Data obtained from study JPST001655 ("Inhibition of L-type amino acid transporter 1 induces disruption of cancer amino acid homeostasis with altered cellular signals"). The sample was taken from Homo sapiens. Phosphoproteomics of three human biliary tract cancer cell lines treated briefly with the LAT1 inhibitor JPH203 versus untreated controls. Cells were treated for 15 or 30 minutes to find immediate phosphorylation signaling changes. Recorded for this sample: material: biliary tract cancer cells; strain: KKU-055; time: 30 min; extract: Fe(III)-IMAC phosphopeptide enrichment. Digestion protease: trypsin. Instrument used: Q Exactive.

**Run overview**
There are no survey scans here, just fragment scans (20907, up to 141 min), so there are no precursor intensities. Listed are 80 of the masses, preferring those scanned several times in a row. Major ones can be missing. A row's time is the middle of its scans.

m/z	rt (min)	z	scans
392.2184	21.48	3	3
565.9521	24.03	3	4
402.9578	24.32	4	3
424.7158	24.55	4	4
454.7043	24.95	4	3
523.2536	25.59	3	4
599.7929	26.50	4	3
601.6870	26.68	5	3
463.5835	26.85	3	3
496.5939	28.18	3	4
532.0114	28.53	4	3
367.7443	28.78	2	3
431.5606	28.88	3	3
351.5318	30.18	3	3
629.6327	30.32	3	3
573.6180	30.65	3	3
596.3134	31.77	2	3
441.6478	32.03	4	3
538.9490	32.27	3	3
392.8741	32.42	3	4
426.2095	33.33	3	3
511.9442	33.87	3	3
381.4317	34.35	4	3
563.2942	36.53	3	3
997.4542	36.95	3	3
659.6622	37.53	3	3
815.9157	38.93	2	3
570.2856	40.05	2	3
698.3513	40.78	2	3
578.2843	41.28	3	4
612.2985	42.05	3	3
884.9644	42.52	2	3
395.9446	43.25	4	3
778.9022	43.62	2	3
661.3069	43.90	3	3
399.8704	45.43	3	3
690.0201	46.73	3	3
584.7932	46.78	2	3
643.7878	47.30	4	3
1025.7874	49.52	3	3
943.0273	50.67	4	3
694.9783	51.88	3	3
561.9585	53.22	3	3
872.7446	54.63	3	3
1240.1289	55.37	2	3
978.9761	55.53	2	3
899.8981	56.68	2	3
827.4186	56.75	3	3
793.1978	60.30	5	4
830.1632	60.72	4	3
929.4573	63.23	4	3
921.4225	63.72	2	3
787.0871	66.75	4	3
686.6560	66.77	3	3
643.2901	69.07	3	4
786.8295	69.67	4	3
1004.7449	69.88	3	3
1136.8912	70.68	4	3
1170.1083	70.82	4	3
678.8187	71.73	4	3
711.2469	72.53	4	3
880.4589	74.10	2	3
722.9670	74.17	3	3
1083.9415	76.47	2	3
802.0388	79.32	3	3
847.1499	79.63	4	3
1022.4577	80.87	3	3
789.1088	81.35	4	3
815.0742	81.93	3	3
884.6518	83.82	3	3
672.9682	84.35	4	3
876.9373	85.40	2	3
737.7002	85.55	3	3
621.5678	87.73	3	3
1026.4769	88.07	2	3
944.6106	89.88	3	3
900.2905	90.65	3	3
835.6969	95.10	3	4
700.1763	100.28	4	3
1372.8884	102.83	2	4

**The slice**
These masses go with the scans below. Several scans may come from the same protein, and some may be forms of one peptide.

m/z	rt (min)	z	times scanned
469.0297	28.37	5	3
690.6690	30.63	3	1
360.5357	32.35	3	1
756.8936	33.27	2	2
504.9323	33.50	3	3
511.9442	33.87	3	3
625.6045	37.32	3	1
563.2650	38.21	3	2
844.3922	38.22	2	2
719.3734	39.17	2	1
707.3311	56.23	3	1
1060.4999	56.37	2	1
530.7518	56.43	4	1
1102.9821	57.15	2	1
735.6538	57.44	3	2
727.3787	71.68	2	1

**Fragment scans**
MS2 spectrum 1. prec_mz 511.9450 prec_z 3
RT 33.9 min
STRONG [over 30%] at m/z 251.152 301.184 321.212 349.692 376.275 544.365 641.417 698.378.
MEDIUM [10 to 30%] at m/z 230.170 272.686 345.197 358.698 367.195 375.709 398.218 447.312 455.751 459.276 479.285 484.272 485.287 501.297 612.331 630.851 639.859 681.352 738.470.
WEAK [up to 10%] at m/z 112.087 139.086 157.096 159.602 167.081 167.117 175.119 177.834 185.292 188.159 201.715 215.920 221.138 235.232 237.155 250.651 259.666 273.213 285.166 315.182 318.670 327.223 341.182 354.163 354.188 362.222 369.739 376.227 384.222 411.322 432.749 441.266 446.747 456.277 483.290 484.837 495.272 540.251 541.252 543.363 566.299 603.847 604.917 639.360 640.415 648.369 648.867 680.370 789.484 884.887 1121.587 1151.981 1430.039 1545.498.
Likeliest peptide: (tmt)-DRQS(ph)PPPAK(tmt)
Reliability: 99%
Next best: none
Source protein: Zinc finger CCCH domain-containing protein 18 (ZC3H18, Q86VM9)
Peak labels: {"112.09": "immonium R-NH3", "230.17": "intact tag", "251.15": "b2^2+", "272.69": "y3^2+", "285.17": "RQ internal", "315.18": "b3^2+", "321.21": "y4^2+", "345.20": "b1", "349.69": "b4-H3PO4^2+", "369.74": "y5^2+", "376.28": "y1", "398.22": "b5-H3PO4^2+", "446.75": "b6-H3PO4^2+", "447.31": "y2", "479.29": "parent-H3PO4^3+", "483.29": "b2-H2O", "484.27": "b2-NH3", "495.27": "b7-H3PO4^2+", "501.30": "b2", "544.37": "y3", "612.33": "b3-NH3", "641.42": "y4", "698.38": "b4-H3PO4", "738.47": "y5"}

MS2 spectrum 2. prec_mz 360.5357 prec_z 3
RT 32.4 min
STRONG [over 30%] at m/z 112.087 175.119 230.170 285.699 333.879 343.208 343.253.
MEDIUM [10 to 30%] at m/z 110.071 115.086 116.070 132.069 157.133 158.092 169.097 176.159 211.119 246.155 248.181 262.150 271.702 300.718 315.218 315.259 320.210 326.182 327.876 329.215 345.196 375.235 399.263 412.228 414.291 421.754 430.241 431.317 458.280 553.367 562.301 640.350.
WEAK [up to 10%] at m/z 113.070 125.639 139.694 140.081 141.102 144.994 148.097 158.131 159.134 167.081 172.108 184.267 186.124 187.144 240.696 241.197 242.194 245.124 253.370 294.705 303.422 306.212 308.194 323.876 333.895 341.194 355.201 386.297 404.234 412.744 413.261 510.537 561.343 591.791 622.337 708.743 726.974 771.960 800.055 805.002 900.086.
Likeliest peptide: (tmt)-LARS(ph)PAR
Reliability: 99%
Next best: none
Source protein: AT-rich interactive domain-containing protein 4A (ARID4A, P29374) (or a close relative)
Peak labels: {"112.09": "immonium R-NH3", "158.09": "y1-NH3", "172.11": "y3^2+", "175.12": "y1", "230.17": "intact tag", "246.16": "y2", "285.70": "b3^2+", "315.26": "a1", "320.21": "b4-H3PO4^2+", "326.18": "y3-NH3", "327.88": "parent-H3PO4^3+", "343.21": "y3", "343.25": "b1", "386.30": "a2", "412.23": "y4-H3PO4", "414.29": "b2", "553.37": "b3-NH3"}

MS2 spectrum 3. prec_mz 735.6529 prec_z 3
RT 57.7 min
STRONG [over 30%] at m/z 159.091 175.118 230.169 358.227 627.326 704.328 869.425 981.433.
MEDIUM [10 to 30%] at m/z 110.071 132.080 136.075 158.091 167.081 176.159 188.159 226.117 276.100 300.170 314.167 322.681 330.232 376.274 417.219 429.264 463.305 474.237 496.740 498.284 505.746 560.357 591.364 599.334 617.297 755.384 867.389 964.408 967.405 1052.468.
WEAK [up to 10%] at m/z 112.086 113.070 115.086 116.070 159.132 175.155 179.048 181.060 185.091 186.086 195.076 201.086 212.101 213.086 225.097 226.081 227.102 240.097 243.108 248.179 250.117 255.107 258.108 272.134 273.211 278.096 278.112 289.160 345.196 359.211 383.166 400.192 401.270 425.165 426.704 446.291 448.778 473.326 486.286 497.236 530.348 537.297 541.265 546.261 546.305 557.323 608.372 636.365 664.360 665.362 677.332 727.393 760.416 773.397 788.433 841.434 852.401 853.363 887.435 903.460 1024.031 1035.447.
Likeliest peptide: (tmt)-QAS(ph)EQNWANYSAEQNR
Reliability: 99%
Next best: none
Source protein: Gap junction alpha-1 protein (GJA1, P17302)
Peak labels: {"112.09": "immonium R-NH3", "136.08": "immonium Y", "158.09": "y1-NH3", "159.09": "immonium W", "175.12": "y1", "186.09": "AN internal", "201.09": "AE internal", "230.17": "intact tag", "240.10": "EQ-H2O internal", "243.11": "QN internal", "250.12": "NY-CO internal", "258.11": "EQ internal", "272.13": "y2-NH3", "278.11": "NY internal", "289.16": "y2", "330.23": "a1", "358.23": "b1", "400.19": "y3-NH3", "401.27": "a2", "417.22": "y3", "429.26": "b2", "498.28": "b3-H3PO4", "546.26": "y4", "617.30": "y5", "627.33": "b4-H3PO4", "704.33": "y6", "755.38": "b5-H3PO4", "853.36": "b5", "867.39": "y7", "869.43": "b6-H3PO4", "964.41": "y8-NH3", "967.41": "b6", "981.43": "y8", "1035.45": "y9-NH3", "1052.47": "y9"}

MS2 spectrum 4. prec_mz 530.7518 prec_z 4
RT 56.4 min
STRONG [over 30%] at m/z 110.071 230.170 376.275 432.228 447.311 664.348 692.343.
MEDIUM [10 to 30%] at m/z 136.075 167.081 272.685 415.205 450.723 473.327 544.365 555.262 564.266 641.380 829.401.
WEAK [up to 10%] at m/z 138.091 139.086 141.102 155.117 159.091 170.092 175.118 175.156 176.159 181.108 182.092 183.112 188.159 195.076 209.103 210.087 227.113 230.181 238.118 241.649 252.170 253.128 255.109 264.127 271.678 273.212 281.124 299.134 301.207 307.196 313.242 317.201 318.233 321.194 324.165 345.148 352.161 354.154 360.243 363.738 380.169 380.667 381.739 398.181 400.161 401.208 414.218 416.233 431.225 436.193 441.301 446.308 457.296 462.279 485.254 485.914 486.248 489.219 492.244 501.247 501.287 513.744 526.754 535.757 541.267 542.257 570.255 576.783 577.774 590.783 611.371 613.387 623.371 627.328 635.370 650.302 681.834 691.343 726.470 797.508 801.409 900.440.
Likeliest peptide: (tmt)-SDPYHATS(ph)GALS(ph)PAK(tmt)
Reliability: 60%
Next best: (tmt)-SDPYHAT(ph)SGALS(ph)PAK(tmt), 40%
Source protein: Gap junction alpha-1 protein (GJA1, P17302)
Peak labels, assuming the first: {"110.07": "immonium H", "136.08": "immonium Y", "181.11": "HA-CO internal", "209.10": "HA internal", "230.17": "intact tag", "272.69": "y3^2+", "307.20": "y4-H3PO4^2+", "317.20": "b1", "363.74": "y5-H3PO4^2+", "376.28": "y1", "398.18": "PYH internal", "414.22": "b2-H2O", "415.21": "b5^2+", "432.23": "b2", "447.31": "y2", "450.72": "b6^2+", "492.24": "b7-H2O^2+", "501.25": "b7^2+", "501.29": "a3", "535.76": "b8-H3PO4^2+", "544.37": "y3", "564.27": "b9-H3PO4^2+", "613.39": "y4-H3PO4", "664.35": "a4", "692.34": "b4", "726.47": "y5-H3PO4", "797.51": "y6-H3PO4", "801.41": "a5", "829.40": "b5", "900.44": "b6"}

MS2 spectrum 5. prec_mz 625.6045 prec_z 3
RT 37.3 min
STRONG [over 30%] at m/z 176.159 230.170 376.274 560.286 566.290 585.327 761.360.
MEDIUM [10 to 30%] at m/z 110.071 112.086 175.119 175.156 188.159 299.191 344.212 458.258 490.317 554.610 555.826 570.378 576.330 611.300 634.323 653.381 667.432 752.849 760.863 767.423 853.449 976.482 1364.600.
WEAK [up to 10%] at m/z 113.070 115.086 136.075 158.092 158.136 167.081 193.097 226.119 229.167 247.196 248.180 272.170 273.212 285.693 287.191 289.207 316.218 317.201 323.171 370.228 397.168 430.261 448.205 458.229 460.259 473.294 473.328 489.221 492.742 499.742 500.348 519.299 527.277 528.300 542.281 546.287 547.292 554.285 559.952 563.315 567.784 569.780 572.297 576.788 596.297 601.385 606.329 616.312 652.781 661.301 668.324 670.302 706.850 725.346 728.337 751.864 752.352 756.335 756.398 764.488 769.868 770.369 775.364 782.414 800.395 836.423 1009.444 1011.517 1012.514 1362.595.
Likeliest peptide: (tmt)-NNS(ph)S(ph)C(cam)RNYNK(tmt)
Reliability: 90%
Next best: none
Source protein: Gap junction alpha-1 protein (GJA1, P17302)
Peak labels: {"112.09": "immonium R-NH3", "136.08": "immonium Y", "230.17": "intact tag", "316.22": "a1", "344.21": "b1", "376.27": "y1", "430.26": "a2", "458.26": "b2", "473.29": "y2-NH3", "490.32": "y2", "527.28": "b3-H3PO4", "542.28": "y6^2+", "576.79": "y7-H3PO4^2+", "653.38": "y3", "767.42": "y4"}

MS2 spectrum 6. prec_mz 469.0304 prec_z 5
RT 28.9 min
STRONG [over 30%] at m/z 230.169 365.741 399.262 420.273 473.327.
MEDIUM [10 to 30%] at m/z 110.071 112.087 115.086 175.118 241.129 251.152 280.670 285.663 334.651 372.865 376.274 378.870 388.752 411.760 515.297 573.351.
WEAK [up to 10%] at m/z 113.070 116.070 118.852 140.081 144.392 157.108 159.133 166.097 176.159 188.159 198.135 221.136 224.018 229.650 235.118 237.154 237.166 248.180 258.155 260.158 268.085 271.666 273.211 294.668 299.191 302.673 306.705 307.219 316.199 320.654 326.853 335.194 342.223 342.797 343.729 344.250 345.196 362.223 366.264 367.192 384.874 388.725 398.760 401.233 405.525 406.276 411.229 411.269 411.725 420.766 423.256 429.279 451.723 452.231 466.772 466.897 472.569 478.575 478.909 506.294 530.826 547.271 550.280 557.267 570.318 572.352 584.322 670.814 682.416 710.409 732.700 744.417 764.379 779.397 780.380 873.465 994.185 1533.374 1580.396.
Likeliest peptide: (tmt)-DRS(ph)PHRSS(ph)PSDTRPK(tmt)
Reliability: 75%
Next best: (tmt)-DRS(ph)PHRS(ph)SPSDTRPK(tmt), 20%
Source protein: PHD finger protein 6 (PHF6, Q8IWS0)
Peak labels, assuming the first: {"110.07": "immonium H", "112.09": "immonium R-NH3", "230.17": "intact tag", "237.17": "y2^2+", "251.15": "b2^2+", "285.66": "b3-H3PO4^2+", "306.71": "y3-NH3^2+", "334.65": "b3^2+", "345.20": "b1", "365.74": "y4^2+", "376.27": "y1", "423.26": "y5^2+", "466.77": "y6^2+", "473.33": "y2", "506.29": "y7-H2O^2+", "515.30": "y7^2+", "557.27": "PSDTR internal", "570.32": "b3-H3PO4", "780.38": "y11-NH3^2+"}

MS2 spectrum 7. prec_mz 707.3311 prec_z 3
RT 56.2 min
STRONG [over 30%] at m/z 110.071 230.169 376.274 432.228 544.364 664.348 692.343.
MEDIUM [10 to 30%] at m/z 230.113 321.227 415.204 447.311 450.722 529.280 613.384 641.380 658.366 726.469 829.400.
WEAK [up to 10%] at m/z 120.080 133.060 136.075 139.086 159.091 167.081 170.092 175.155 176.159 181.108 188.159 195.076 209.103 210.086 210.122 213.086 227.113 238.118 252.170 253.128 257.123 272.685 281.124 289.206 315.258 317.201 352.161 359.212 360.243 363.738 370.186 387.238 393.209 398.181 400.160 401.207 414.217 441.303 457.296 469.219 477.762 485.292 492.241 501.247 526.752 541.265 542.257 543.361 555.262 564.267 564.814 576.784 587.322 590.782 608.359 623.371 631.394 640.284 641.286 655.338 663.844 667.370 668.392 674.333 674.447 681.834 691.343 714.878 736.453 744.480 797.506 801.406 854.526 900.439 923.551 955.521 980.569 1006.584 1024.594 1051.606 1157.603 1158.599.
Likeliest peptide: (tmt)-SDPYHAT(ph)SGALS(ph)PAK(tmt)
Reliability: 55%
Next best: (tmt)-SDPYHATS(ph)GALS(ph)PAK(tmt), 40%
Source protein: Gap junction alpha-1 protein (GJA1, P17302)
Peak labels, assuming the first: {"110.07": "immonium H", "136.08": "immonium Y", "181.11": "HA-CO internal", "209.10": "HA internal", "213.09": "DP internal", "230.17": "intact tag", "272.69": "y3^2+", "289.21": "a1", "317.20": "b1", "363.74": "y5-H3PO4^2+", "376.27": "y1", "398.18": "PYH internal", "414.22": "b2-H2O", "415.20": "b5^2+", "432.23": "b2", "447.31": "y2", "450.72": "b6^2+", "469.22": "PYHA internal", "492.24": "b7-H3PO4^2+", "529.28": "b3", "544.36": "y3", "564.27": "b9-H3PO4^2+", "613.38": "y4-H3PO4", "664.35": "a4", "674.33": "b4-H2O", "692.34": "b4", "726.47": "y5-H3PO4", "797.51": "y6-H3PO4", "801.41": "a5", "829.40": "b5", "854.53": "y7-H3PO4", "900.44": "b6"}

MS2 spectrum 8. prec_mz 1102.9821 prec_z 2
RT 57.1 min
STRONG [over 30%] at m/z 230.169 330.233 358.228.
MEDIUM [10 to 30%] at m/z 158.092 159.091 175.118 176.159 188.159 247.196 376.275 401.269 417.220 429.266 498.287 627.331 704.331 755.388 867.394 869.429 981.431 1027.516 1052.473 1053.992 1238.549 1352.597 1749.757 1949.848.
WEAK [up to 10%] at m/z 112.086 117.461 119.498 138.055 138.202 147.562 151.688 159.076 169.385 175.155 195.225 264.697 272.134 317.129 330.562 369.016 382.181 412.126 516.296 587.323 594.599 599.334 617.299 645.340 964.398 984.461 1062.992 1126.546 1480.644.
Same neutral mass as scan 3, at another charge. The peaks in common include scan 3's b2, y1, y3, y5, y6, y7, y8 and y9.
Likeliest peptide: (tmt)-QAS(ph)EQNWANYSAEQNR
Reliability: 99%
Next best: none
Source protein: Gap junction alpha-1 protein (GJA1, P17302)
Peak labels: {"112.09": "immonium R-NH3", "158.09": "y1-NH3", "159.08": "SA internal", "159.09": "immonium W", "175.12": "y1", "230.17": "intact tag", "272.13": "y2-NH3", "330.23": "a1", "358.23": "b1", "401.27": "a2", "417.22": "y3", "429.27": "b2", "498.29": "b3-H3PO4", "617.30": "y5", "627.33": "b4-H3PO4", "704.33": "y6", "755.39": "b5-H3PO4", "867.39": "y7", "869.43": "b6-H3PO4", "981.43": "y8", "1052.47": "y9", "1053.99": "parent-H3PO4^2+", "1126.55": "b8-H3PO4", "1238.55": "y10", "1352.60": "y11", "1480.64": "y12", "1749.76": "y15-H3PO4"}

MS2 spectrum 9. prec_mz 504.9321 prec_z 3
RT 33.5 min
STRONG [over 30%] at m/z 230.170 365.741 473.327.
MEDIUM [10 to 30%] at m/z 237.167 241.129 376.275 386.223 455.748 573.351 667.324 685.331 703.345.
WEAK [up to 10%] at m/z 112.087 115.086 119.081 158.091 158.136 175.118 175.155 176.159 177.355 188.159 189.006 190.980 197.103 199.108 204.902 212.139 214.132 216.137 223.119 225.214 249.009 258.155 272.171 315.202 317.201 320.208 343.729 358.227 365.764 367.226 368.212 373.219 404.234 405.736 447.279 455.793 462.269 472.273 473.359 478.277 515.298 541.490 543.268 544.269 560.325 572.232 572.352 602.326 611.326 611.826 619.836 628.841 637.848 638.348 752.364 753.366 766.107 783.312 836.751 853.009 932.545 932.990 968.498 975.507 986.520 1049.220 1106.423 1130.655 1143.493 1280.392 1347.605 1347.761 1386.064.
Likeliest peptide: (tmt)-SS(ph)PSDTRPK(tmt)
Reliability: 90%
Next best: (tmt)-SSPS(ph)DTRPK(tmt), 10%
Source protein: PHD finger protein 6 (PHF6, Q8IWS0)
Peak labels, assuming the first: {"112.09": "immonium R-NH3", "230.17": "intact tag", "237.17": "y2^2+", "317.20": "b1", "365.74": "y4^2+", "376.28": "y1", "386.22": "b2-H3PO4", "472.27": "parent-H3PO4^3+", "473.33": "y2", "515.30": "y7^2+", "685.33": "b5-H3PO4", "783.31": "b5"}

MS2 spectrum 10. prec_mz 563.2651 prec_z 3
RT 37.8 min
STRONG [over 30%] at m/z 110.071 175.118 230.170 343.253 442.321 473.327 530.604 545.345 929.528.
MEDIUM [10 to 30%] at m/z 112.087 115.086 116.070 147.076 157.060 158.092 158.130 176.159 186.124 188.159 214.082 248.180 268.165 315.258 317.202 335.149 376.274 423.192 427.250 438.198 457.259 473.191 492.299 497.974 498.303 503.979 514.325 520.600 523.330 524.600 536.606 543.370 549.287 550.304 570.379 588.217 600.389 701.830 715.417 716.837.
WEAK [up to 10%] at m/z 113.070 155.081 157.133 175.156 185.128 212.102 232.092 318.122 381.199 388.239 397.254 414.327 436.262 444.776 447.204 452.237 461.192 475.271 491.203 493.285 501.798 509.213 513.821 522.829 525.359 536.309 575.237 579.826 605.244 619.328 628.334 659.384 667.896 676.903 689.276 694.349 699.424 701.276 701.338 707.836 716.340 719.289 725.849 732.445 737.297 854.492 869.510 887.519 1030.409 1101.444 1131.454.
Likeliest peptide: (tmt)-LVTGDRNNSS(ph)C(cam)R
Reliability: 85%
Next best: (tmt)-LVTGDRNNS(ph)SC(cam)R, 15%
Source protein: Gap junction alpha-1 protein (GJA1, P17302)
Peak labels, assuming the first: {"112.09": "immonium R-NH3", "158.09": "y1-NH3", "175.12": "y1", "230.17": "intact tag", "315.26": "a1", "318.12": "y2-NH3", "335.15": "y2", "343.25": "b1", "414.33": "a2", "436.26": "b6^2+", "438.20": "y7-H3PO4^2+", "442.32": "b2", "491.20": "y4-H3PO4", "493.29": "b7^2+", "525.36": "b3-H2O", "530.60": "parent-H3PO4^3+", "543.37": "b3", "550.30": "b8^2+", "600.39": "b4", "605.24": "y5-H3PO4", "628.33": "b10-H3PO4^2+", "715.42": "b5", "719.29": "y6-H3PO4", "854.49": "b6-NH3"}

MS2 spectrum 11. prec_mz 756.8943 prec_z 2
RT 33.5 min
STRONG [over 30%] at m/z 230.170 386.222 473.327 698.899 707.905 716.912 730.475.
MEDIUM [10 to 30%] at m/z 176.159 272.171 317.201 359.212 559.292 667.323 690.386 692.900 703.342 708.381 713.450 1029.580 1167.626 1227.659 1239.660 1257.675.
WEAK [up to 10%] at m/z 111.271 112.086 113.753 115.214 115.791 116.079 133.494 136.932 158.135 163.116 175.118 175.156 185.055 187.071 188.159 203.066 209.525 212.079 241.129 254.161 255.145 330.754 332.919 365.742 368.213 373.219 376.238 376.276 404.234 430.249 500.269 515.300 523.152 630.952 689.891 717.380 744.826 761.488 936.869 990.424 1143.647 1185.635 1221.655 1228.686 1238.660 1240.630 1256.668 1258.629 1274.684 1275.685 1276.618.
The same neutral mass as scan 9, in a different charge state and at about the same time. The peaks in common include that scan's b1, y1, y2, y4^2+ and y7^2+.
Likeliest peptide: (tmt)-SS(ph)PSDTRPK(tmt)
Reliability: 98%
Next best: none
Source protein: PHD finger protein 6 (PHF6, Q8IWS0)
Peak labels: {"112.09": "immonium R-NH3", "230.17": "intact tag", "317.20": "b1", "365.74": "y4^2+", "376.28": "y1", "386.22": "b2-H3PO4", "473.33": "y2", "515.30": "y7^2+", "707.91": "parent-H3PO4^2+", "713.45": "y4-NH3", "730.48": "y4", "1029.58": "y7"}

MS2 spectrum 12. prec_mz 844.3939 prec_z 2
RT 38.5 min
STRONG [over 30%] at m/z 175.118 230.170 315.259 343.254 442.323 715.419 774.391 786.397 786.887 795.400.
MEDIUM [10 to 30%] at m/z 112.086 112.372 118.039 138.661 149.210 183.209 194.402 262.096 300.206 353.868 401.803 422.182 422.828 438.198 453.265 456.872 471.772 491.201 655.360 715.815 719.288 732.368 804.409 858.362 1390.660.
The same neutral mass as scan 10, in a different charge state. A modification may sit on another residue here, which would move the fragments between the two sites. The peaks in common include that scan's b1, b2, b5 and y1.
Likeliest peptide: (tmt)-LVTGDRNNS(ph)SC(cam)R
Reliability: 95%
Next best: none
Source protein: Gap junction alpha-1 protein (GJA1, P17302)
Peak labels: {"112.09": "immonium R-NH3", "175.12": "y1", "230.17": "intact tag", "315.26": "a1", "343.25": "b1", "422.18": "y3", "438.20": "y7-H3PO4^2+", "442.32": "b2", "491.20": "y4-H3PO4", "715.42": "b5", "719.29": "y6-H3PO4", "795.40": "parent-H3PO4^2+"}

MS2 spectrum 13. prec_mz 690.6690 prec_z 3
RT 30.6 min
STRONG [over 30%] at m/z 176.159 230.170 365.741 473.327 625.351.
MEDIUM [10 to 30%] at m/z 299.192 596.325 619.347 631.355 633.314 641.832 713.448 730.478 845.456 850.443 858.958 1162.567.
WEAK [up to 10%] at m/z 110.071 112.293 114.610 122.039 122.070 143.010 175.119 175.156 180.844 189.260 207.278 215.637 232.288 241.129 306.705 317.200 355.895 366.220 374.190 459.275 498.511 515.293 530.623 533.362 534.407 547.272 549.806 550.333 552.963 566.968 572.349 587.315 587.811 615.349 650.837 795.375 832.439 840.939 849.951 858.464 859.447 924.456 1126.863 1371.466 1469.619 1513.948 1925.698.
Against scan 9, this peptide measures about 557.21 Da heavier. Recurring here: that scan's b1, y2, y4^2+ and y7^2+.
Likeliest peptide: (tmt)-SPHRS(ph)S(ph)PSDTRPK(tmt)
Reliability: 80%
Next best: (tmt)-S(ph)PHRSS(ph)PSDTRPK(tmt), 10%
Source protein: PHD finger protein 6 (PHF6, Q8IWS0)
Peak labels, assuming the first: {"110.07": "immonium H", "230.17": "intact tag", "306.71": "y3-NH3^2+", "317.20": "b1", "365.74": "y4^2+", "473.33": "y2", "515.29": "y7^2+", "549.81": "y8-H3PO4^2+", "633.31": "y9-H3PO4^2+", "713.45": "y4-NH3", "730.48": "y4"}

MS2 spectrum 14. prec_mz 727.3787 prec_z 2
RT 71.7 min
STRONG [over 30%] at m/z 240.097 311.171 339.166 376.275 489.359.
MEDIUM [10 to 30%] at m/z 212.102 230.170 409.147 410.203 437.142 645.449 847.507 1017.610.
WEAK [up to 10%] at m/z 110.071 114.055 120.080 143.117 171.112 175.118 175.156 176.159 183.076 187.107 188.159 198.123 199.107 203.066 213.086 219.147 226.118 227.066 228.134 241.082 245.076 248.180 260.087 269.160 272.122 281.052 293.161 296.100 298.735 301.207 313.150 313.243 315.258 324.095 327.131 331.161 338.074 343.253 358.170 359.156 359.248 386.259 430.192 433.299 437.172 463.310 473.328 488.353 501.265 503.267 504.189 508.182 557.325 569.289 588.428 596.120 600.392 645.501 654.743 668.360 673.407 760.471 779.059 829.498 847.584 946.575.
Likeliest peptide: (ac)-AS(ph)GVAVSDGVIK(tmt)
Reliability: 99%
Next best: none
Source protein: Cofilin-1 (CFL1, P23528)
Peak labels: {"114.06": "b1", "143.12": "VA-CO internal", "171.11": "VA internal", "183.08": "b2-H3PO4", "187.11": "VS internal", "203.07": "SD internal", "228.13": "GVA internal", "230.17": "intact tag", "240.10": "b3-H3PO4", "260.09": "SDG internal", "272.12": "DGV internal", "281.05": "b2", "324.10": "S(ph)GV internal", "338.07": "b3", "339.17": "b4-H3PO4", "359.16": "VSDG internal", "359.25": "y1-NH3", "376.28": "y1", "409.15": "a4", "410.20": "b5-H3PO4", "437.14": "b4", "489.36": "y2", "508.18": "b5", "588.43": "y3", "645.45": "y4", "760.47": "y5", "829.50": "y6-H2O", "847.51": "y6", "946.58": "y7", "1017.61": "y8"}

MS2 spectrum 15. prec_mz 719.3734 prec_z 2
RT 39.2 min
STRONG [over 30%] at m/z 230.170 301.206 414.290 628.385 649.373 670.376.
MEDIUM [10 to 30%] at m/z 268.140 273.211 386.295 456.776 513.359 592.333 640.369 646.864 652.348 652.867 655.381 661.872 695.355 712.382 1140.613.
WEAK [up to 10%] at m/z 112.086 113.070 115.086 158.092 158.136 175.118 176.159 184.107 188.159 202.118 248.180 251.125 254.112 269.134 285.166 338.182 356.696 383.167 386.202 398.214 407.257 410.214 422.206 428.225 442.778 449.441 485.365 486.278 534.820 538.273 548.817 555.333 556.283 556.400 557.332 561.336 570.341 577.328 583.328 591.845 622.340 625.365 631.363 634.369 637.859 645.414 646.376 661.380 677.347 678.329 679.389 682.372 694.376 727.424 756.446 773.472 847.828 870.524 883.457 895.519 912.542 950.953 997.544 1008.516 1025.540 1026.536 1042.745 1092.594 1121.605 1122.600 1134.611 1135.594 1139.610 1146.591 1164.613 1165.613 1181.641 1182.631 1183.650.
Likeliest peptide: (tmt)-AIVDQRPSS(ph)R
Reliability: 85%
Next best: (tmt)-AIVDQRPS(ph)SR, 10%
Source protein: Gap junction alpha-1 protein (GJA1, P17302)
Peak labels, assuming the first: {"112.09": "immonium R-NH3", "158.09": "y1-NH3", "175.12": "y1", "230.17": "intact tag", "273.21": "a1", "301.21": "b1", "356.70": "y6-H3PO4^2+", "386.30": "a2", "414.29": "b2", "428.23": "y4-H3PO4", "456.78": "b6^2+", "485.37": "a3", "513.36": "b3", "548.82": "b8^2+", "583.33": "b9-H3PO4^2+", "628.39": "b4", "712.38": "y6-H3PO4", "756.45": "b5", "895.52": "b6-NH3", "912.54": "b6"}

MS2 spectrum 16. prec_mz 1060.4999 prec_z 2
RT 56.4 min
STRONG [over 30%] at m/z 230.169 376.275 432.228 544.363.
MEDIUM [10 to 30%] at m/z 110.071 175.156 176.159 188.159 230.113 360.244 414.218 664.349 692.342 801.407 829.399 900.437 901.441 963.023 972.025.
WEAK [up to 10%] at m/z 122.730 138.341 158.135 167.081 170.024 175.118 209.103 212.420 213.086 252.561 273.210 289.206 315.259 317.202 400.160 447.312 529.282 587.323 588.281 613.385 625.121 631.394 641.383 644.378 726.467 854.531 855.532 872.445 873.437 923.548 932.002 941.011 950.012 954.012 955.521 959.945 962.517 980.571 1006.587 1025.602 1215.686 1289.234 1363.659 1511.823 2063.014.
Likeliest peptide: (tmt)-SDPYHATS(ph)GALS(ph)PAK(tmt)
Reliability: 50%
Next best: (tmt)-SDPYHAT(ph)SGALS(ph)PAK(tmt), 45%
Source protein: Gap junction alpha-1 protein (GJA1, P17302)
Peak labels, assuming the first: {"110.07": "immonium H", "209.10": "HA internal", "213.09": "DP internal", "230.17": "intact tag", "289.21": "a1", "317.20": "b1", "376.28": "y1", "414.22": "b2-H2O", "432.23": "b2", "447.31": "y2", "529.28": "b3", "544.36": "y3", "613.39": "y4-H3PO4", "664.35": "a4", "692.34": "b4", "726.47": "y5-H3PO4", "801.41": "a5", "829.40": "b5", "854.53": "y7-H3PO4", "872.45": "a6", "900.44": "b6", "901.44": "b6 isotope"}

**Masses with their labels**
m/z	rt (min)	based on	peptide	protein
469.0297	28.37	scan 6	(tmt)-DRS(ph)PHRSS(ph)PSDTRPK(tmt) (site uncertain)	PHF6
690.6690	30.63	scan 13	(tmt)-SPHRS(ph)S(ph)PSDTRPK(tmt) (site uncertain)	PHF6
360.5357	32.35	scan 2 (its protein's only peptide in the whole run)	(tmt)-LARS(ph)PAR	ARID4A (or a close relative) (rests on one peptide)
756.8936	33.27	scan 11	(tmt)-SS(ph)PSDTRPK(tmt)	PHF6
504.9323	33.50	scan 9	(tmt)-SS(ph)PSDTRPK(tmt) (site uncertain)	PHF6
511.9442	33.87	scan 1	(tmt)-DRQS(ph)PPPAK(tmt)	ZC3H18
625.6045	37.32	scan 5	(tmt)-NNS(ph)S(ph)C(cam)RNYNK(tmt)	GJA1
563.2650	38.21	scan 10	(tmt)-LVTGDRNNSS(ph)C(cam)R (site uncertain)	GJA1
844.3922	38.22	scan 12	(tmt)-LVTGDRNNS(ph)SC(cam)R	GJA1
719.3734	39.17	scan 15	(tmt)-AIVDQRPSS(ph)R (site uncertain)	GJA1
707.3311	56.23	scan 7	(tmt)-SDPYHAT(ph)SGALS(ph)PAK(tmt) (site uncertain)	GJA1
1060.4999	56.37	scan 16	(tmt)-SDPYHATS(ph)GALS(ph)PAK(tmt) (site uncertain)	GJA1
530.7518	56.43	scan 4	(tmt)-SDPYHATS(ph)GALS(ph)PAK(tmt) (site uncertain)	GJA1
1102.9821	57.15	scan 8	(tmt)-QAS(ph)EQNWANYSAEQNR	GJA1
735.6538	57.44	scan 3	(tmt)-QAS(ph)EQNWANYSAEQNR	GJA1
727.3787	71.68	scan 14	(ac)-AS(ph)GVAVSDGVIK(tmt)	CFL1

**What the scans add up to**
- Scans 3, 4, 5, 7, 8, 10, 12, 15 and 16: 5 peptides of Gap junction alpha-1 protein (GJA1, P17302). These scans cover residues 244-258, 288-319 and 357-366 of its 382 residues.
- Scans 6, 9, 11 and 13: 3 peptides of PHD finger protein 6 (PHF6, Q8IWS0). These scans cover residues 197-211 of its 365 residues.